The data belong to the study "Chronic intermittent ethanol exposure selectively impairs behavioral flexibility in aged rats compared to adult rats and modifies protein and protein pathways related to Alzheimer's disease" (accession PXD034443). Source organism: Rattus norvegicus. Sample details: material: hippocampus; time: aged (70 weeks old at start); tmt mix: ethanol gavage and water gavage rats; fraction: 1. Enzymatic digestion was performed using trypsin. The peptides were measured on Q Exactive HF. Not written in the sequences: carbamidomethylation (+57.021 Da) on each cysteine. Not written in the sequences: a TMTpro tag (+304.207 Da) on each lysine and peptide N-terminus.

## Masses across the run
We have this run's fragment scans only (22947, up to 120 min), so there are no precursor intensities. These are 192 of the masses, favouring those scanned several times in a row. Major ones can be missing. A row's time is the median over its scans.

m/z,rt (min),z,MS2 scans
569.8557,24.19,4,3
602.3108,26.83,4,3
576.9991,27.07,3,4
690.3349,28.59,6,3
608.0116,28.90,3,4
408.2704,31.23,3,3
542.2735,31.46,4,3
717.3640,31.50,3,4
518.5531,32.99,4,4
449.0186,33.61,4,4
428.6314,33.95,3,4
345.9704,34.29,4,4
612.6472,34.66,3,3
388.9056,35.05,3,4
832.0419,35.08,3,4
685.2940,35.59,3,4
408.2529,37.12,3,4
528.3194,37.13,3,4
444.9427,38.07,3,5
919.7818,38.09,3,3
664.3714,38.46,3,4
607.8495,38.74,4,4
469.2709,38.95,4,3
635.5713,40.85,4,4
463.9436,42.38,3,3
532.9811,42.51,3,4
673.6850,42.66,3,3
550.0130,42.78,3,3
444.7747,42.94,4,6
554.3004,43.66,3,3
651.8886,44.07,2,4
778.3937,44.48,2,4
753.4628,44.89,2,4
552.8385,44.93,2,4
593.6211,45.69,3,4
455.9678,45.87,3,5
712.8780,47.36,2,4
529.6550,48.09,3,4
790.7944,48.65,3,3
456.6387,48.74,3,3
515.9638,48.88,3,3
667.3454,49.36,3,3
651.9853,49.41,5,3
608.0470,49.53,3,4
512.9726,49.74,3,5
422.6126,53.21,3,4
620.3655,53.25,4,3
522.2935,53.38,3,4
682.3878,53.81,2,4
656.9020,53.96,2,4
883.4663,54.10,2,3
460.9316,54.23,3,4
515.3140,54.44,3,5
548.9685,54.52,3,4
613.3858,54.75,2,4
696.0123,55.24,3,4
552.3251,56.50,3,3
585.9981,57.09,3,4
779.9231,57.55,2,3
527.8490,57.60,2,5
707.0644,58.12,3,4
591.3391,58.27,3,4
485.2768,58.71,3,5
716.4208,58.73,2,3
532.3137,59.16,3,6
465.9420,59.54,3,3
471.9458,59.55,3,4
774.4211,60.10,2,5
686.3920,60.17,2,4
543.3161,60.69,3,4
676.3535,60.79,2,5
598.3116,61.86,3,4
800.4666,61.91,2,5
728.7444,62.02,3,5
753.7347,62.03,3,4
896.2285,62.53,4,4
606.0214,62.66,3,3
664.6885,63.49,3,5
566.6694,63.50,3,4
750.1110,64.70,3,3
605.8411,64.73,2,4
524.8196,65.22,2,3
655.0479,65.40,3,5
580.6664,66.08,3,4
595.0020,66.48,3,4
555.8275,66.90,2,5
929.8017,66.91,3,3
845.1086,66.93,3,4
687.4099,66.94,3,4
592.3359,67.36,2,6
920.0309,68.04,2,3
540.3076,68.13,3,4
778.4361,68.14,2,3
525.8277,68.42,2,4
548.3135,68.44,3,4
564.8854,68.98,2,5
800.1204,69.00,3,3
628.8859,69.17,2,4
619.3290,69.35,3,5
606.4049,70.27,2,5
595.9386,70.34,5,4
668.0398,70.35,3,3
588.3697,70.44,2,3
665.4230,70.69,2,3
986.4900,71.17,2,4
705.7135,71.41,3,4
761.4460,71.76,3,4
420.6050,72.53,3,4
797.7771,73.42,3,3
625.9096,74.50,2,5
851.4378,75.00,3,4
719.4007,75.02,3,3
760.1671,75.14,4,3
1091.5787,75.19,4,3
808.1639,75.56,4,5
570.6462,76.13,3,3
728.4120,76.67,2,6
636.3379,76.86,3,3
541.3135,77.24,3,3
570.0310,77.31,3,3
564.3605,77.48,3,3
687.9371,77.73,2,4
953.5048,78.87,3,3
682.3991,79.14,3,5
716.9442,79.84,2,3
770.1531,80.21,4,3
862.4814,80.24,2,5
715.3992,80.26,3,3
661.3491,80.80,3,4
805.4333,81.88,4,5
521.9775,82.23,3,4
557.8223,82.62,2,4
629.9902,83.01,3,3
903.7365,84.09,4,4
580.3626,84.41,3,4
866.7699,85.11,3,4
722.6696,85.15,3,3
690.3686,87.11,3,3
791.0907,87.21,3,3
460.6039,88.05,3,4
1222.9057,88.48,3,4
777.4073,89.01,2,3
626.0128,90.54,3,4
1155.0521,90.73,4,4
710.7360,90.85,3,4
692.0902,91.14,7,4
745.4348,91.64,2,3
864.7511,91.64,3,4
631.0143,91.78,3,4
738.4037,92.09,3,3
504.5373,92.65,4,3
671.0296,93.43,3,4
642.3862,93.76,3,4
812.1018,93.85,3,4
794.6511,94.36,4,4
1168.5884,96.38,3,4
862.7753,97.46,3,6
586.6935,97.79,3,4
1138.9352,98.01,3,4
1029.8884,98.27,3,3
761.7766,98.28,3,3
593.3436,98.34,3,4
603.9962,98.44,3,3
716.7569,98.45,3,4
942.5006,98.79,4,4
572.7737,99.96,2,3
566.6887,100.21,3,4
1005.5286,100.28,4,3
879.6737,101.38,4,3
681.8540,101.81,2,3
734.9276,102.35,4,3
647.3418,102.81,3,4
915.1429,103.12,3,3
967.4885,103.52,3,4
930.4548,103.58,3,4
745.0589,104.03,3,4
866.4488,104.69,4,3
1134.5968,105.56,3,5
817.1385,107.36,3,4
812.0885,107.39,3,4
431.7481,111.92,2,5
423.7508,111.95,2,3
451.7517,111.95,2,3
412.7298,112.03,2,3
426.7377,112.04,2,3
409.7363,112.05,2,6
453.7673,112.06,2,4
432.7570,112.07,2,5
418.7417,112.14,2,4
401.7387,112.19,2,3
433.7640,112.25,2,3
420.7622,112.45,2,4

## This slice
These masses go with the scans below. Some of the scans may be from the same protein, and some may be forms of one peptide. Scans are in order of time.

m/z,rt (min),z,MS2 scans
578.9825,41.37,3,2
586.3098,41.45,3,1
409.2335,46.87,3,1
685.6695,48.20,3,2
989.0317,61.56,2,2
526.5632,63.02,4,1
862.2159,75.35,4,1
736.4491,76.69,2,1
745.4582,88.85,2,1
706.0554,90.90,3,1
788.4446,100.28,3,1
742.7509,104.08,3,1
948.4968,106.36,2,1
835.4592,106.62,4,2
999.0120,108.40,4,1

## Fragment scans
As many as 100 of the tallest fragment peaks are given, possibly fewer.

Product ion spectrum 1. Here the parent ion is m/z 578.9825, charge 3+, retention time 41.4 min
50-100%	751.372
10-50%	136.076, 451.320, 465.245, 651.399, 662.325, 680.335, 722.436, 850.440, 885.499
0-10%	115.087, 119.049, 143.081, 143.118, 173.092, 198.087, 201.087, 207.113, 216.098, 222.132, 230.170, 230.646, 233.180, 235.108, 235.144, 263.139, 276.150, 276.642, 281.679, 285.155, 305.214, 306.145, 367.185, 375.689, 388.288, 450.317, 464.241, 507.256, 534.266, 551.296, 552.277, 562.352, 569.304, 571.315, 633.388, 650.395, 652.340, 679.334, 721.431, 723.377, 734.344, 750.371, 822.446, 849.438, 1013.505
Annotated peaks: 451.320 y1 +K; 651.399 y3 +AE; 722.436 y4 +A; 885.499 y5 +Y; 465.245 b1 +C; 552.277 b2 +S; 680.335 b3 +Q; 751.372 b4 +A; 850.440 b5 +V; 1013.505 b6 +Y; 562.352 y2-H2O; 281.679 y2-H2O²⁺; 633.388 y3-H2O; 534.266 b2-H2O; 662.325 b3-H2O; 734.344 b4-NH3; 652.340 a3; 723.377 a4; 822.446 a5; 115.087 int AA-CO; 143.081 int AA; 173.092 int AE-CO; 198.087 int SQ-H2O; 201.087 int AE; 207.113 int YA-CO; 216.098 int SQ; 235.108 int YA; 235.144 int VY-CO; 263.139 int VY; 306.145 int YAA; 136.076 imm(Y); 305.214 whole tag
Hits:
1) CSQAVYAAEK (prob. 0.99)
Source protein: Cysteine and glycine-rich protein 1 (Csrp1, P47875)

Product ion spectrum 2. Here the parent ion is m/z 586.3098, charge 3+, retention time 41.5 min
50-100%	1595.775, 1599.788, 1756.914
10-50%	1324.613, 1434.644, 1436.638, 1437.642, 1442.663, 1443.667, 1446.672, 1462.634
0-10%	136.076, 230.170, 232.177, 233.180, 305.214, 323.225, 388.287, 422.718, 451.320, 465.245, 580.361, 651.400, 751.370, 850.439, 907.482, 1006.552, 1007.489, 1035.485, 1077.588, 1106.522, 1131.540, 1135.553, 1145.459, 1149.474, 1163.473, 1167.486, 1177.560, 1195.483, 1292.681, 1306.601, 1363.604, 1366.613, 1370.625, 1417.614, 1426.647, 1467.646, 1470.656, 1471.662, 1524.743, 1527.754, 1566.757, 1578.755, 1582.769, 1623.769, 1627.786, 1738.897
Annotated peaks: none made
Hits: no peptide assigned

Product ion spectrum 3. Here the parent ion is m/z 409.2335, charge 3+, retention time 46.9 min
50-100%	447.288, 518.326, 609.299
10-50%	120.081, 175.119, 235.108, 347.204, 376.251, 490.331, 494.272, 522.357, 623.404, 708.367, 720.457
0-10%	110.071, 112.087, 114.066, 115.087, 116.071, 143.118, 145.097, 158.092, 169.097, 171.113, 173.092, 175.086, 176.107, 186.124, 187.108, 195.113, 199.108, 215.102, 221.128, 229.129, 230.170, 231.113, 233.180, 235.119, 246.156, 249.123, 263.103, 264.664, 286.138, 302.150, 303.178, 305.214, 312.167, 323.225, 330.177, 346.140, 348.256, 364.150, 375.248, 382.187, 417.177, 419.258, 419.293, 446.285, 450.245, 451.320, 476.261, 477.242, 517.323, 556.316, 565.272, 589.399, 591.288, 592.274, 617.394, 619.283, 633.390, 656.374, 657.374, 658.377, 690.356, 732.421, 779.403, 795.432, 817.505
Annotated peaks: 175.119 y1 +R; 246.156 y2 +A; 347.204 y3 +T; 494.272 y4 +F; 609.299 y5 +D; 708.367 y6 +V; 779.403 y7 +A; 376.251 b1 +A; 447.288 b2 +A; 518.326 b3 +A; 617.394 b4 +V; 732.421 b5 +D; 158.092 y1-NH3; 229.129 y2-NH3; 330.177 y3-NH3; 476.261 y4-H2O; 477.242 y4-NH3; 591.288 y5-H2O; 592.274 y5-NH3; 690.356 y6-H2O; 348.256 a1; 419.293 a2; 490.331 a3; 589.399 a4; 143.118 int AV-CO; 145.097 int TA-CO; 171.113 int AV; 173.092 int TA; 187.108 int VD-CO; 215.102 int VD; 221.128 int FT-CO; 231.113 int FT-H2O; 235.108 int DF-CO; 249.123 int FT; 263.103 int DF; 286.138 int AVD; 346.140 int DFT-H2O; 364.150 int DFT; 112.087 imm(R-NH3); 120.081 imm(F); 305.214 whole tag
Hits:
1) AAAVDFTAR (prob. 0.99)
Source protein: Ankyrin-3 (Ank3, O70511)

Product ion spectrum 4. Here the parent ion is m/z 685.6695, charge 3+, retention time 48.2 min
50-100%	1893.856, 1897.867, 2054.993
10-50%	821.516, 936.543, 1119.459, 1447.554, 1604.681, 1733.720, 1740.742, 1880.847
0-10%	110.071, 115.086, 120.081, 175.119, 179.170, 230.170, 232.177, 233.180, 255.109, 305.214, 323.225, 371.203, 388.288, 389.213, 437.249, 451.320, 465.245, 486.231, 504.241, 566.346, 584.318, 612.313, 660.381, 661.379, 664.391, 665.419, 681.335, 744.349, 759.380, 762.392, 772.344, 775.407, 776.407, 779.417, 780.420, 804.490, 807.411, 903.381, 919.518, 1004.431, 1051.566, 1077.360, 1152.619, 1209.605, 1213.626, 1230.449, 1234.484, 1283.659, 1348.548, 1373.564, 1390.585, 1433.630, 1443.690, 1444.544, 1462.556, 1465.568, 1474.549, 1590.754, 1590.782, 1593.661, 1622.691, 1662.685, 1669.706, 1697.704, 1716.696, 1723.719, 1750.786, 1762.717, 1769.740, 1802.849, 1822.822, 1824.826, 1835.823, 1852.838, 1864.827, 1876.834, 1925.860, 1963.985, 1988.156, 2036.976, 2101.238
Annotated peaks: 451.320 y1 +K; 566.346 y2 +D; 665.419 y3 +V; 821.516 y4 +R; 936.543 y5 +D; 1051.566 y6 +D; 1152.619 y7 +T; 1283.659 y8 +M; 1443.690 y9 +C; 1590.754 y10 +F; 465.245 b1 +C; 612.313 b2 +F; 772.344 b3 +C; 903.381 b4 +M; 1004.431 b5 +T; 1119.459 b6 +D; 1234.484 b7 +D; 1390.585 b8 +R; 1604.681 b10 +VD; 804.490 y4-NH3; 919.518 y5-NH3; 1373.564 b8-NH3; 437.249 a1; 584.318 a2; 744.349 a3; 2054.993 prec; 371.203 int DRV; 486.231 int DDRV; 120.081 imm(F); 305.214 whole tag
Hits:
1) CFCMTDDRVDK (prob. 0.99)
Source protein: Ankyrin-3 (Ank3, O70511)

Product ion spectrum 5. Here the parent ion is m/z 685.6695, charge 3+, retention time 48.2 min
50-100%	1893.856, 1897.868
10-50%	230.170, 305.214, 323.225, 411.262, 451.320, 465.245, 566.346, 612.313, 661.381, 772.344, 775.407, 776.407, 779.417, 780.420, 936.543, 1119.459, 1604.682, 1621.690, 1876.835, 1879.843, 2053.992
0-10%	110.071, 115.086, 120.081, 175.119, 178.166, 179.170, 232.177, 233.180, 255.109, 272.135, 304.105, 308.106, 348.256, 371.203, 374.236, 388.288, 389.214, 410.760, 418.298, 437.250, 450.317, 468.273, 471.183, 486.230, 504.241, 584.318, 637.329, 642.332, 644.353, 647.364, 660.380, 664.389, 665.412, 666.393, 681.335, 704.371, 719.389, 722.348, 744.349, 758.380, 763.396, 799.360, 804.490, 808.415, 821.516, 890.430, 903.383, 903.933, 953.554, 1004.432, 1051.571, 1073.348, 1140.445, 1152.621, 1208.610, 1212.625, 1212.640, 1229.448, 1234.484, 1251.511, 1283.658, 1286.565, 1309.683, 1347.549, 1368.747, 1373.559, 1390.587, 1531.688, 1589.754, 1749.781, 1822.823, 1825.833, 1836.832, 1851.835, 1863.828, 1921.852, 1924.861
Same precursor as scan 4 and at about the same time. The peaks in common include scan 4's y1, y2, y3, y4, y5, y6, y7 and y8.
Annotated peaks: 451.320 y1 +K; 566.346 y2 +D; 665.412 y3 +V; 821.516 y4 +R; 411.262 y4²⁺; 936.543 y5 +D; 1051.571 y6 +D; 1152.621 y7 +T; 1283.658 y8 +M; 642.332 y8²⁺; 722.348 y9²⁺ +C; 465.245 b1 +C; 612.313 b2 +F; 772.344 b3 +C; 903.383 b4 +M; 1004.432 b5 +T; 1119.459 b6 +D; 1234.484 b7 +D; 1390.587 b8 +R; 1604.682 b10 +VD; 804.490 y4-NH3; 1373.559 b8-NH3; 437.250 a1; 584.318 a2; 744.349 a3; 371.203 int DRV; 486.230 int DDRV; 120.081 imm(F); 305.214 whole tag
Hits:
1) CFCMTDDRVDK (prob. 0.99)
Source protein: Ankyrin-3 (Ank3, O70511)

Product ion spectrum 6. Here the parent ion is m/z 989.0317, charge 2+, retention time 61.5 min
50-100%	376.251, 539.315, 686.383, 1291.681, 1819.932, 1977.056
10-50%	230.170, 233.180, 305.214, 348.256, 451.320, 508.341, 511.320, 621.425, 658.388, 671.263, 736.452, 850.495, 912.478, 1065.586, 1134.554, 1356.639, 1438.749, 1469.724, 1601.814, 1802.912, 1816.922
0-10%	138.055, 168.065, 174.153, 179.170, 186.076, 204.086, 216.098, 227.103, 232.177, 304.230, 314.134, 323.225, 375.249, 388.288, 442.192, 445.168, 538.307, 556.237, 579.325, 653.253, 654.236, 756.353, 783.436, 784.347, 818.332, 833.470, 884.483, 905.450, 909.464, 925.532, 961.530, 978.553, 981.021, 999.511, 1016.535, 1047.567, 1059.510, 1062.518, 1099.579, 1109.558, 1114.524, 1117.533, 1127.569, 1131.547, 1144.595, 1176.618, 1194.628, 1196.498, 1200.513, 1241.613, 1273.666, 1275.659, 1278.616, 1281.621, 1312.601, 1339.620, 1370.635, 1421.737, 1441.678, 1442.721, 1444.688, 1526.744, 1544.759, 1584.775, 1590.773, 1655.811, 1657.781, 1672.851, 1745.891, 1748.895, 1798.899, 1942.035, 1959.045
Annotated peaks: 451.320 y1 +K; 508.341 y2 +G; 621.425 y3 +I; 736.452 y4 +D; 850.495 y5 +N; 978.553 y6 +Q; 1065.586 y7 +S; 1194.628 y8 +E; 1291.681 y9 +P; 1438.749 y10 +F; 1601.814 y11 +Y; 376.251 b1 +A; 539.315 b2 +Y; 686.383 b3 +F; 783.436 b4 +P; 912.478 b5 +E; 999.511 b6 +S; 1127.569 b7 +Q; 1241.613 b8 +N; 1356.639 b9 +D; 1469.724 b10 +I; 1526.744 b11 +G; 833.470 y5-NH3; 961.530 y6-NH3; 1047.567 y7-H2O; 1176.618 y8-H2O; 1273.666 y9-H2O; 1584.775 y11-NH3; 1109.558 b7-H2O; 1339.620 b9-NH3; 348.256 a1; 511.320 a2; 658.388 a3; 884.483 a5; 1099.579 a7; 1977.056 prec; 216.098 int SQ; 227.103 int PE; 314.134 int PES; 442.192 int PESQ; 445.168 int SQND; 556.237 int PESQN; 671.263 int PESQND; 305.214 whole tag
Hits:
1) AYFPESQNDIGK (prob. 0.99)
Source protein: Ankyrin-3 (Ank3, O70511)

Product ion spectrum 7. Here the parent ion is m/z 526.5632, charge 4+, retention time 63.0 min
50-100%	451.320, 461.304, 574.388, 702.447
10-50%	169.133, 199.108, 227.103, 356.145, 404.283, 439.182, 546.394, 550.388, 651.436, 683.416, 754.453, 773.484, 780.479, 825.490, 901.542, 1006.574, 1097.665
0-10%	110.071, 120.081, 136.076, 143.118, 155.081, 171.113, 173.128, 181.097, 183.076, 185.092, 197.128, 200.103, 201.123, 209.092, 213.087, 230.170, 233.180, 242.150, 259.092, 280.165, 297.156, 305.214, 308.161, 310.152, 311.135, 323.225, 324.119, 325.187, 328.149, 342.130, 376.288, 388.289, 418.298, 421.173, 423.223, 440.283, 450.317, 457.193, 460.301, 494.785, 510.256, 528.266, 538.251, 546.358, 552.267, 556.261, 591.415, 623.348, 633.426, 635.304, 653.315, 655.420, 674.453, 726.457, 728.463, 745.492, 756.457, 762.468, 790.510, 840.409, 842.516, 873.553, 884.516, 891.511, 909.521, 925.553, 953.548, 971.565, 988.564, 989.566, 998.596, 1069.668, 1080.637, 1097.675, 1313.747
Annotated peaks: 451.320 y1 +K; 550.388 y2 +V; 651.436 y3 +T; 780.479 y4 +E; 909.521 y5 +E; 1006.574 y6 +P; 404.283 b1 +V; 461.304 b2 +G; 574.388 b3 +L; 702.447 b4 +Q; 773.484 b5 +A; 901.542 b6 +Q; 998.596 b7 +P; 1097.665 b8 +V; 633.426 y3-H2O; 762.468 y4-H2O; 891.511 y5-H2O; 988.564 y6-H2O; 494.785 y6-H2O²⁺; 756.457 b5-NH3; 884.516 b6-NH3; 1080.637 b8-NH3; 376.288 a1; 546.394 a3; 674.453 a4; 745.492 a5; 873.553 a6; 1069.668 a8; 143.118 int GL-CO; 169.133 int PV-CO; 171.113 int GL; 173.128 int TV-CO; 197.128 int PV; 199.108 int PE-CO; 200.103 int QA; 201.123 int TV; 209.092 int PE-H2O; 227.103 int PE; 242.150 int LQ; 259.092 int EE; 297.156 int AQP; 325.187 int QPV; 356.145 int PEE; 423.223 int PVPE; 457.193 int PEET; 552.267 int PVPEE; 556.261 int PEETV; 653.315 int PVPEET; 305.214 whole tag
Hits:
1) VGLQAQPVPEETVK (prob. 0.99)
Source protein: Ankyrin-3 (Ank3, O70511)

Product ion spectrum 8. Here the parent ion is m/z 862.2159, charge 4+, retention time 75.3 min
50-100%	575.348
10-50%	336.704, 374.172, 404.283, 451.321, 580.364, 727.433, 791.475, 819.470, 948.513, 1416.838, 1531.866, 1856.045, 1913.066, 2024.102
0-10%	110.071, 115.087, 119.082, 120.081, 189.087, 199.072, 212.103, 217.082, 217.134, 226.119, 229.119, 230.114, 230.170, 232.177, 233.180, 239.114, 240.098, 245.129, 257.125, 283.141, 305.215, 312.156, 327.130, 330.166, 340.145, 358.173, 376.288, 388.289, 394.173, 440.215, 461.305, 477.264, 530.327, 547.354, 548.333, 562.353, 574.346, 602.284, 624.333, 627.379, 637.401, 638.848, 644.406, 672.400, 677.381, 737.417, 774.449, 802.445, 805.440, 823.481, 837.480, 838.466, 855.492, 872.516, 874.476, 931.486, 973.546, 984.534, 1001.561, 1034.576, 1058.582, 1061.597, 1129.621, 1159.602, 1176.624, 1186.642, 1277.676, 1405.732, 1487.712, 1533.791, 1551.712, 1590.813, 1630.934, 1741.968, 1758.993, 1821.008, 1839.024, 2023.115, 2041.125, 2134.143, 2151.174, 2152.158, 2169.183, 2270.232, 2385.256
Annotated peaks: 451.321 y1 +K; 580.364 y2 +E; 727.433 y3 +F; 855.492 y4 +Q; 984.534 y5 +E; 1416.838 y6 +K; 1531.866 y7 +D; 1630.934 y8 +V; 1758.993 y9 +Q; 1856.045 y10 +P; 1913.066 y11 +G; 2041.125 y12 +Q; 2169.183 y13 +Q; 2270.232 y14 +T; 2385.256 y15 +D; 404.283 b1 +V; 461.305 b2 +G; 575.348 b3 +N; 672.400 b4 +P; 819.470 b5 +F; 948.513 b6 +E; 1061.597 b7 +L; 1176.624 b8 +D; 1277.676 b9 +T; 1405.732 b10 +Q; 1533.791 b11 +Q; 1590.813 b12 +G; 562.353 y2-H2O; 837.480 y4-H2O; 838.466 y4-NH3; 1741.968 y9-NH3; 1839.024 y10-NH3; 2023.115 y12-H2O; 2024.102 y12-NH3; 2151.174 y13-H2O; 2152.158 y13-NH3; 802.445 b5-NH3; 931.486 b6-NH3; 1159.602 b8-NH3; 376.288 a1; 547.354 a3; 644.406 a4; 791.475 a5; 189.087 int DT-CO; 199.072 int DT-H2O; 212.103 int NP; 217.082 int DT; 217.134 int PF-CO; 226.119 int PQ; 229.119 int LD; 230.114 int TQ; 245.129 int PF; 257.125 int QQ; 283.141 int QGP; 312.156 int LDT-H2O; 330.166 int LDT; 358.173 int TQQ; 374.172 int PFE; 440.215 int PQVD; 602.284 int PFELD; 677.381 int DKE; 805.440 int DKEQ; 872.516 int PQVDK; 1001.561 int PQVDKE; 120.081 imm(F); 305.215 whole tag
Hits:
1) VGNPFELDTQQGPQVDKEQFEK (prob. 0.99)
Source protein: Aldehyde dehydrogenase X, mitochondrial (Aldh1b1, Q66HF8)

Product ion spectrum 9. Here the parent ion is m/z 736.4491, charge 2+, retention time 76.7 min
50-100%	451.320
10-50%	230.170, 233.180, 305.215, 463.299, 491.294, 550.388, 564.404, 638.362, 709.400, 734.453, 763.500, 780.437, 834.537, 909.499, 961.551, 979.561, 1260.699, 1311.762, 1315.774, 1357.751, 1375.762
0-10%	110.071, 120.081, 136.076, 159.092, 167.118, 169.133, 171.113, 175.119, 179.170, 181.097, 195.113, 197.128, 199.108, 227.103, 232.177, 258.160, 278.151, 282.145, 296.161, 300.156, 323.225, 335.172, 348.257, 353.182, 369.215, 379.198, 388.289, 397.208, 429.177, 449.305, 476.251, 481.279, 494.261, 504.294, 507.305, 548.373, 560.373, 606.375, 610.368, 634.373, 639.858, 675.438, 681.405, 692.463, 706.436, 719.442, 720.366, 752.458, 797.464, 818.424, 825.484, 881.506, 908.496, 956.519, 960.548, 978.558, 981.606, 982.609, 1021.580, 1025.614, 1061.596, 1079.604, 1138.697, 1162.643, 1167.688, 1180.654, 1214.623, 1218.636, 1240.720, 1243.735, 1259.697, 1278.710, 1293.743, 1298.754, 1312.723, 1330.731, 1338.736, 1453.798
Annotated peaks: 451.320 y1 +K; 564.404 y2 +L; 692.463 y3 +Q; 763.500 y4 +A; 834.537 y5 +A; 981.606 y6 +F; 491.294 b1 +W; 638.362 b2 +F; 709.400 b3 +A; 780.437 b4 +A; 908.496 b5 +Q; 1021.580 b6 +L; 675.438 y3-NH3; 463.299 a1; 610.368 a2; 681.405 a3; 120.081 imm(F); 159.092 imm(W); 305.215 whole tag
Hits:
1) WFAAQLK (prob. 0.99)
Source protein: Kelch domain containing 4 (Klhdc4, D3ZU48)

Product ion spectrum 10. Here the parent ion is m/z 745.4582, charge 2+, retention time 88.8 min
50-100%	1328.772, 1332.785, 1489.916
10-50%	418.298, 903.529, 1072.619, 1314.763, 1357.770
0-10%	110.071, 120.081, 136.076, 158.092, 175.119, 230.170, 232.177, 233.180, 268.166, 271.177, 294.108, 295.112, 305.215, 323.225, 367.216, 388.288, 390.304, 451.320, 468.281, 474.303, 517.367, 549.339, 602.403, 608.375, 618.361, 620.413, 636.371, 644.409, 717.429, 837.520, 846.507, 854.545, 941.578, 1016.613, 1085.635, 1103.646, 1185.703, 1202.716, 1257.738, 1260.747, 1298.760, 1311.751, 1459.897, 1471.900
Annotated peaks: 175.119 y1 +R; 474.303 y4 +SVL; 644.409 y6 +GI; 854.545 y8 +PL; 941.578 y9 +S; 1072.619 y10 +M; 418.298 b1 +I; 549.339 b2 +M; 636.371 b3 +S; 846.507 b5 +PL; 903.529 b6 +G; 1016.613 b7 +I; 1103.646 b8 +S; 1202.716 b9 +V; 158.092 y1-NH3; 271.177 y2-NH3; 837.520 y8-NH3; 618.361 b3-H2O; 1085.635 b8-H2O; 390.304 a1; 608.375 a3; 1489.916 prec; 268.166 int PLG; 468.281 int PLGIS; 305.215 whole tag
Hits:
1) IMSPLGISVLR (prob. 0.99)
Source protein: a variant or close relative of Voltage-dependent L-type calcium channel subunit alpha-1C (Cacna1c, P22002)

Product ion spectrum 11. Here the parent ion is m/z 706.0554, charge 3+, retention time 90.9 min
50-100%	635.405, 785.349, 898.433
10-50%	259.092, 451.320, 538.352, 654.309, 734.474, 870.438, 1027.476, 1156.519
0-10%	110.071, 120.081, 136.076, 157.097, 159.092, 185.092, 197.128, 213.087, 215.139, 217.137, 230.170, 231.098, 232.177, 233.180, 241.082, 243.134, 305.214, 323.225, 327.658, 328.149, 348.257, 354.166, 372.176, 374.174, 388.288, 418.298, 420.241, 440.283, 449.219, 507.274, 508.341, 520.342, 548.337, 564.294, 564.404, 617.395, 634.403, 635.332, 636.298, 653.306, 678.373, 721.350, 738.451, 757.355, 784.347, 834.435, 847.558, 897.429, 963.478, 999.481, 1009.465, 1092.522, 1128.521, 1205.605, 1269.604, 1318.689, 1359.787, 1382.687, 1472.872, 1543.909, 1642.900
Annotated peaks: 451.320 y1 +K; 538.352 y2 +S; 635.405 y3 +P; 734.474 y4 +V; 847.558 y5 +L; 420.241 b1 +D; 507.274 b2 +S; 654.309 b3 +M(ox); 785.349 b4 +M; 898.433 b5 +I; 1027.476 b6 +E; 1156.519 b7 +E; 1269.604 b8 +L; 1382.687 b9 +L; 520.342 y2-H2O; 617.395 y3-H2O; 636.298 b3-H2O; 721.350 b4-CH4SO; 834.435 b5-CH4SO; 963.478 b6-CH4SO; 1009.465 b6-H2O; 1092.522 b7-CH4SO; 1205.605 b8-CH4SO; 1318.689 b9-CH4SO; 757.355 a4; 870.438 a5; 999.481 a6; 1128.521 a7; 157.097 int PS-CO; 185.092 int PS; 197.128 int VP; 215.139 int IE-CO; 231.098 int EE-CO; 241.082 int EE-H2O; 243.134 int IE; 259.092 int EE; 354.166 int IEE-H2O; 372.176 int IEE; 374.174 int MIE; 305.214 whole tag
Hits:
1) DSM(ox)MIEELLVPSK (prob. 0.99)
Source protein: Ankyrin-3 (Ank3, O70511)

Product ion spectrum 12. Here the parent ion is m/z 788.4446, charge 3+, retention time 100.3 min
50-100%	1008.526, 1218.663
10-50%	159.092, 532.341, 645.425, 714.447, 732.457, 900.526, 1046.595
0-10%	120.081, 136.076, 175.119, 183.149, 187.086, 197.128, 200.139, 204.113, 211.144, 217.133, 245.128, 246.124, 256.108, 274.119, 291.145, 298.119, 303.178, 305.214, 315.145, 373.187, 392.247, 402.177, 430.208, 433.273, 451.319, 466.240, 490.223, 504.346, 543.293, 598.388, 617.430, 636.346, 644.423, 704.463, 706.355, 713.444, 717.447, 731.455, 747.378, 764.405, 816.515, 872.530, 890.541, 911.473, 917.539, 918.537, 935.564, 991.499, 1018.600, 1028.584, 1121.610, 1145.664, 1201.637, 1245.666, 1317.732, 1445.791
Annotated peaks: 175.119 y1 +R; 303.178 y2 +Q; 466.240 y3 +Y; 636.346 y5 +GL; 764.405 y6 +Q; 911.473 y7 +F; 1008.526 y8 +P; 1121.610 y9 +L; 1218.663 y10 +P; 1317.732 y11 +V; 1445.791 y12 +Q; 433.273 b1 +Q; 532.341 b2 +V; 645.425 b3 +L; 732.457 b4 +S; 918.537 b5 +W; 1046.595 b6 +Q; 1145.664 b7 +V; 747.378 y6-NH3; 991.499 y8-NH3; 1201.637 y10-NH3; 714.447 b4-H2O; 900.526 b5-H2O; 1028.584 b6-H2O; 504.346 a2; 617.430 a3; 704.463 a4; 890.541 a5; 1018.600 a6; 183.149 int PL-CO; 197.128 int VP; 211.144 int PL; 217.133 int PF-CO; 245.128 int PF; 246.124 int SW-CO; 256.108 int SW-H2O; 274.119 int SW; 315.145 int WQ; 373.187 int PFQ; 402.177 int SWQ; 430.208 int PFQG; 543.293 int PFQGL; 706.355 int PFQGLY; 120.081 imm(F); 136.076 imm(Y); 159.092 imm(W); 305.214 whole tag
Hits:
1) QVLSWQVPLPFQGLYQR (prob. 0.99)
Source protein: SID1 transmembrane family member 1 (Sidt1, Q6Q3F5)

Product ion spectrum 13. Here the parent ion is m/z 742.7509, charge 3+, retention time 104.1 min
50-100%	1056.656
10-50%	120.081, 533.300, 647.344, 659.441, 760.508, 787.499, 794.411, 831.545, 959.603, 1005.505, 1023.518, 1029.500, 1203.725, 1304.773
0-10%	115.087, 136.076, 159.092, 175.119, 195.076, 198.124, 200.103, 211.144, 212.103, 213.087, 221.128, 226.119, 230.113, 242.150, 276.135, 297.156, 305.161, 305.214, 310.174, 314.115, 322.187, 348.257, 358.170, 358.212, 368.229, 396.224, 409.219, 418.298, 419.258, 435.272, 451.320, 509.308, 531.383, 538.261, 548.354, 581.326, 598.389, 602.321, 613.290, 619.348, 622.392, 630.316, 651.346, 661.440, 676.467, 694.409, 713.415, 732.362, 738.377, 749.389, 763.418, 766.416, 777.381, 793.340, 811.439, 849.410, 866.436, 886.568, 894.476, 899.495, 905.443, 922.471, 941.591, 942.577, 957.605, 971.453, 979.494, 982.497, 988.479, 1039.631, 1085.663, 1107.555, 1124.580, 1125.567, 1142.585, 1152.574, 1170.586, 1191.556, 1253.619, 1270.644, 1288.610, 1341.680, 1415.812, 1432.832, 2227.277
Annotated peaks: 175.119 y1 +R; 322.187 y2 +F; 435.272 y3 +L; 548.354 y4 +L; 661.440 y5 +L; 760.508 y6 +V; 831.545 y7 +A; 959.603 y8 +Q; 1056.656 y9 +P; 1203.725 y10 +F; 1304.773 y11 +T; 1432.832 y12 +Q; 419.258 b1 +N; 533.300 b2 +N; 647.344 b3 +N; 794.411 b4 +F; 922.471 b5 +Q; 1023.518 b6 +T; 1170.586 b7 +F; 305.161 y2-NH3; 942.577 y8-NH3; 1039.631 y9-NH3; 1415.812 y12-NH3; 630.316 b3-NH3; 777.381 b4-NH3; 905.443 b5-NH3; 1005.505 b6-H2O; 1152.574 b7-H2O; 619.348 a3; 766.416 a4; 894.476 a5; 1142.585 a7; 198.124 int PQ-CO; 200.103 int QA; 212.103 int QT-H2O; 226.119 int PQ; 230.113 int QT; 276.135 int FQ; 297.156 int PQA; 396.224 int PQAV; 509.308 int PQAVL; 622.392 int PQAVLL; 120.081 imm(F); 305.214 whole tag
Hits:
1) NNNFQTFPQAVLLLFR (prob. 0.99)
Source protein: Voltage-dependent L-type calcium channel subunit alpha-1C (Cacna1c, P22002) (or a close relative)

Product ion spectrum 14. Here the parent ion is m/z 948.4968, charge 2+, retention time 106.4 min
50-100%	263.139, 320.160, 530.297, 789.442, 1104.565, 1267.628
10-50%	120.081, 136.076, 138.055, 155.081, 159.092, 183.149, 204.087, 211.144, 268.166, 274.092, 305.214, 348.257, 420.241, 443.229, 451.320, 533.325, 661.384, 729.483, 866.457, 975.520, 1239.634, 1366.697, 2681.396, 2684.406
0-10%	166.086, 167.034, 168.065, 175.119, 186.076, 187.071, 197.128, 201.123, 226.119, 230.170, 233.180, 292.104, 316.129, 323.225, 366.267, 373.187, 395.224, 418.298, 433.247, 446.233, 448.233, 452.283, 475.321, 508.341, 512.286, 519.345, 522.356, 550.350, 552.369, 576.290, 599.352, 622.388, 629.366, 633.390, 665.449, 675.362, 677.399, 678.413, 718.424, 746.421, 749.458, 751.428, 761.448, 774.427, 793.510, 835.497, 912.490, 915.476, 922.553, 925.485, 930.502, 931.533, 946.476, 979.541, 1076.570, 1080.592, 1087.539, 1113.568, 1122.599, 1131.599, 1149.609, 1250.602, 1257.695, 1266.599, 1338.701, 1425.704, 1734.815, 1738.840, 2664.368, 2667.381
Annotated peaks: 166.086 y1 +F; 263.139 y2 +P; 320.160 y3 +G; 433.247 y4 +L; 530.297 y5 +P; 629.366 y6 +V; 420.241 b1 +D; 533.325 b2 +I; 661.384 b3 +Q; 789.442 b4 +Q; 975.520 b5 +W; 1104.565 b6 +E; 1267.628 b7 +Y; 1366.697 b8 +V; 1087.539 b6-NH3; 1250.602 b7-NH3; 633.390 a3; 761.448 a4; 1076.570 a6; 1239.634 a7; 1338.701 a8; 155.081 int GP; 183.149 int PL-CO; 197.128 int VP; 211.144 int PL; 268.166 int PLG; 316.129 int WE; 120.081 imm(F); 136.076 imm(Y); 159.092 imm(W); 305.214 whole tag
Hits:
1) DIQQWEYVPLGPF (prob. 0.99)
Source protein: Fumarylacetoacetase (Fah, P25093)

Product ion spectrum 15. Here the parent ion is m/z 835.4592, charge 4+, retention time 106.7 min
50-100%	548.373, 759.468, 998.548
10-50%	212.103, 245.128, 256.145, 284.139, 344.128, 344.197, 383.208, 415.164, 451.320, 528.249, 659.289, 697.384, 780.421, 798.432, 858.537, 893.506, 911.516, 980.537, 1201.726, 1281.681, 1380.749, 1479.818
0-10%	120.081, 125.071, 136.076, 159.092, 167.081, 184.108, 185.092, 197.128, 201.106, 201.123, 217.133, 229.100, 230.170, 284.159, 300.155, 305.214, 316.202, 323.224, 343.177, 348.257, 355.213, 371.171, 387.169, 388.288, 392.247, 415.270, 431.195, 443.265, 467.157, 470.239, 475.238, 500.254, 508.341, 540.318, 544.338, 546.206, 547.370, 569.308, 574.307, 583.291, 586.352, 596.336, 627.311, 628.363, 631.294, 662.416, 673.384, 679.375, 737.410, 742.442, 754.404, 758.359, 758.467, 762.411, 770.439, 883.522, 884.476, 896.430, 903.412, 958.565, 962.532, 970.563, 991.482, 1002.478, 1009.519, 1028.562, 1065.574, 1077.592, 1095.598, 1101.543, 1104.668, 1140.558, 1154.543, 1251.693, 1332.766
Annotated peaks: 451.320 y1 +K; 548.373 y2 +P; 662.416 y3 +N; 759.468 y4 +P; 858.537 y5 +V; 1104.668 y7 +FV; 1201.726 y8 +P; 1332.766 y9 +M; 392.247 b1 +S; 596.336 b3 +FG; 697.384 b4 +T; 798.432 b5 +T; 911.516 b6 +I; 998.548 b7 +S; 1095.598 b8 +P; 1281.681 b9 +W; 1380.749 b10 +V; 1479.818 b11 +V; 742.442 y4-NH3; 679.375 b4-H2O; 780.421 b5-H2O; 893.506 b6-H2O; 980.537 b7-H2O; 1077.592 b8-H2O; 770.439 a5; 883.522 a6; 167.081 int SP-H2O; 184.108 int PN-CO; 185.092 int SP; 197.128 int VP; 201.106 int PM-CO; 201.123 int IS; 212.103 int PN; 217.133 int PF-CO; 229.100 int PM; 245.128 int PF; 256.145 int PW-CO; 284.139 int PW; 300.155 int DAL; 344.128 int PMD; 344.197 int PFV; 371.171 int SPW; 383.208 int PWV; 415.164 int PMDA; 431.195 int MDAL; 443.265 int PFVV; 470.239 int SPWV; 475.238 int MPFV; 528.249 int PMDAL; 540.318 int PFVVP; 659.289 int PMDALM; 120.081 imm(F); 159.092 imm(W); 305.214 whole tag
Hits:
1) SFGTTISPWVVPMDALMPFVVPNPK (prob. 0.99)
Source protein: Fumarylacetoacetase (Fah, P25093)

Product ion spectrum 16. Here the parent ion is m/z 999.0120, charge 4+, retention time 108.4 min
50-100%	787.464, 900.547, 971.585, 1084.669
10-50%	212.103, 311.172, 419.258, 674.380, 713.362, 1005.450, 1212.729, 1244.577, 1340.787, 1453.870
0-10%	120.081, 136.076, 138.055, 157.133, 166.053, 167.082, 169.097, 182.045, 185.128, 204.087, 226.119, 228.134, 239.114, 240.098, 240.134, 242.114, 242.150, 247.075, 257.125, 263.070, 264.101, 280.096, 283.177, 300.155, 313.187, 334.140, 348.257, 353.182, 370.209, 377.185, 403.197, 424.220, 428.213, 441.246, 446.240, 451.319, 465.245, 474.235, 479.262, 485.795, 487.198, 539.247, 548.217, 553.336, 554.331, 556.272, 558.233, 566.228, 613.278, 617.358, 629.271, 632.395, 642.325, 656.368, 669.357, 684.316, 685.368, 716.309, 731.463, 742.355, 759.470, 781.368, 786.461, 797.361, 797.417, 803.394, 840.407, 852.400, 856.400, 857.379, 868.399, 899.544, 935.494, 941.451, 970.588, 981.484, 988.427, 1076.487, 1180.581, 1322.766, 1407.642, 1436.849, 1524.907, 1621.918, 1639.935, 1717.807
Annotated peaks: none made
Hits: no peptide assigned

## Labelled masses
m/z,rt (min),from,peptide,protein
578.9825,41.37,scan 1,CSQAVYAAEK,Csrp1
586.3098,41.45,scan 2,unassigned,-
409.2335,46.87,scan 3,AAAVDFTAR,Ank3
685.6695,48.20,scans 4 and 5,CFCMTDDRVDK,Ank3
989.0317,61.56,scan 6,AYFPESQNDIGK,Ank3
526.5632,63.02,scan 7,VGLQAQPVPEETVK,Ank3
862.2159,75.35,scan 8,VGNPFELDTQQGPQVDKEQFEK,Aldh1b1
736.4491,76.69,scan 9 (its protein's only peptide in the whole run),WFAAQLK,Klhdc4 (rests on one peptide)
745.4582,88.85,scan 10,IMSPLGISVLR,a variant or close relative of Cacna1c
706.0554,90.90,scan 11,DSM(ox)MIEELLVPSK,Ank3
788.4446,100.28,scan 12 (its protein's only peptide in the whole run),QVLSWQVPLPFQGLYQR,Sidt1 (rests on one peptide)
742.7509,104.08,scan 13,NNNFQTFPQAVLLLFR,Cacna1c (or a close relative)
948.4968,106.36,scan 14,DIQQWEYVPLGPF,Fah
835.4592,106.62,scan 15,SFGTTISPWVVPMDALMPFVVPNPK,Fah
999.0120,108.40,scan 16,unassigned,-

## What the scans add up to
- Scans 3, 4, 5, 6, 7 and 11: 5 peptides of Ankyrin-3 (Ank3, O70511). These scans cover residues 266-274, 941-953, 1185-1198, 1338-1348 and 2511-2522 of its 2622 residues.
- Scans 10 and 13: 2 peptides of Voltage-dependent L-type calcium channel subunit alpha-1C (Cacna1c, P22002) or of its close relatives.
- Scans 14 and 15: 2 peptides of Fumarylacetoacetase (Fah, P25093). These scans cover residues 238-250 and 254-278 of its 419 residues.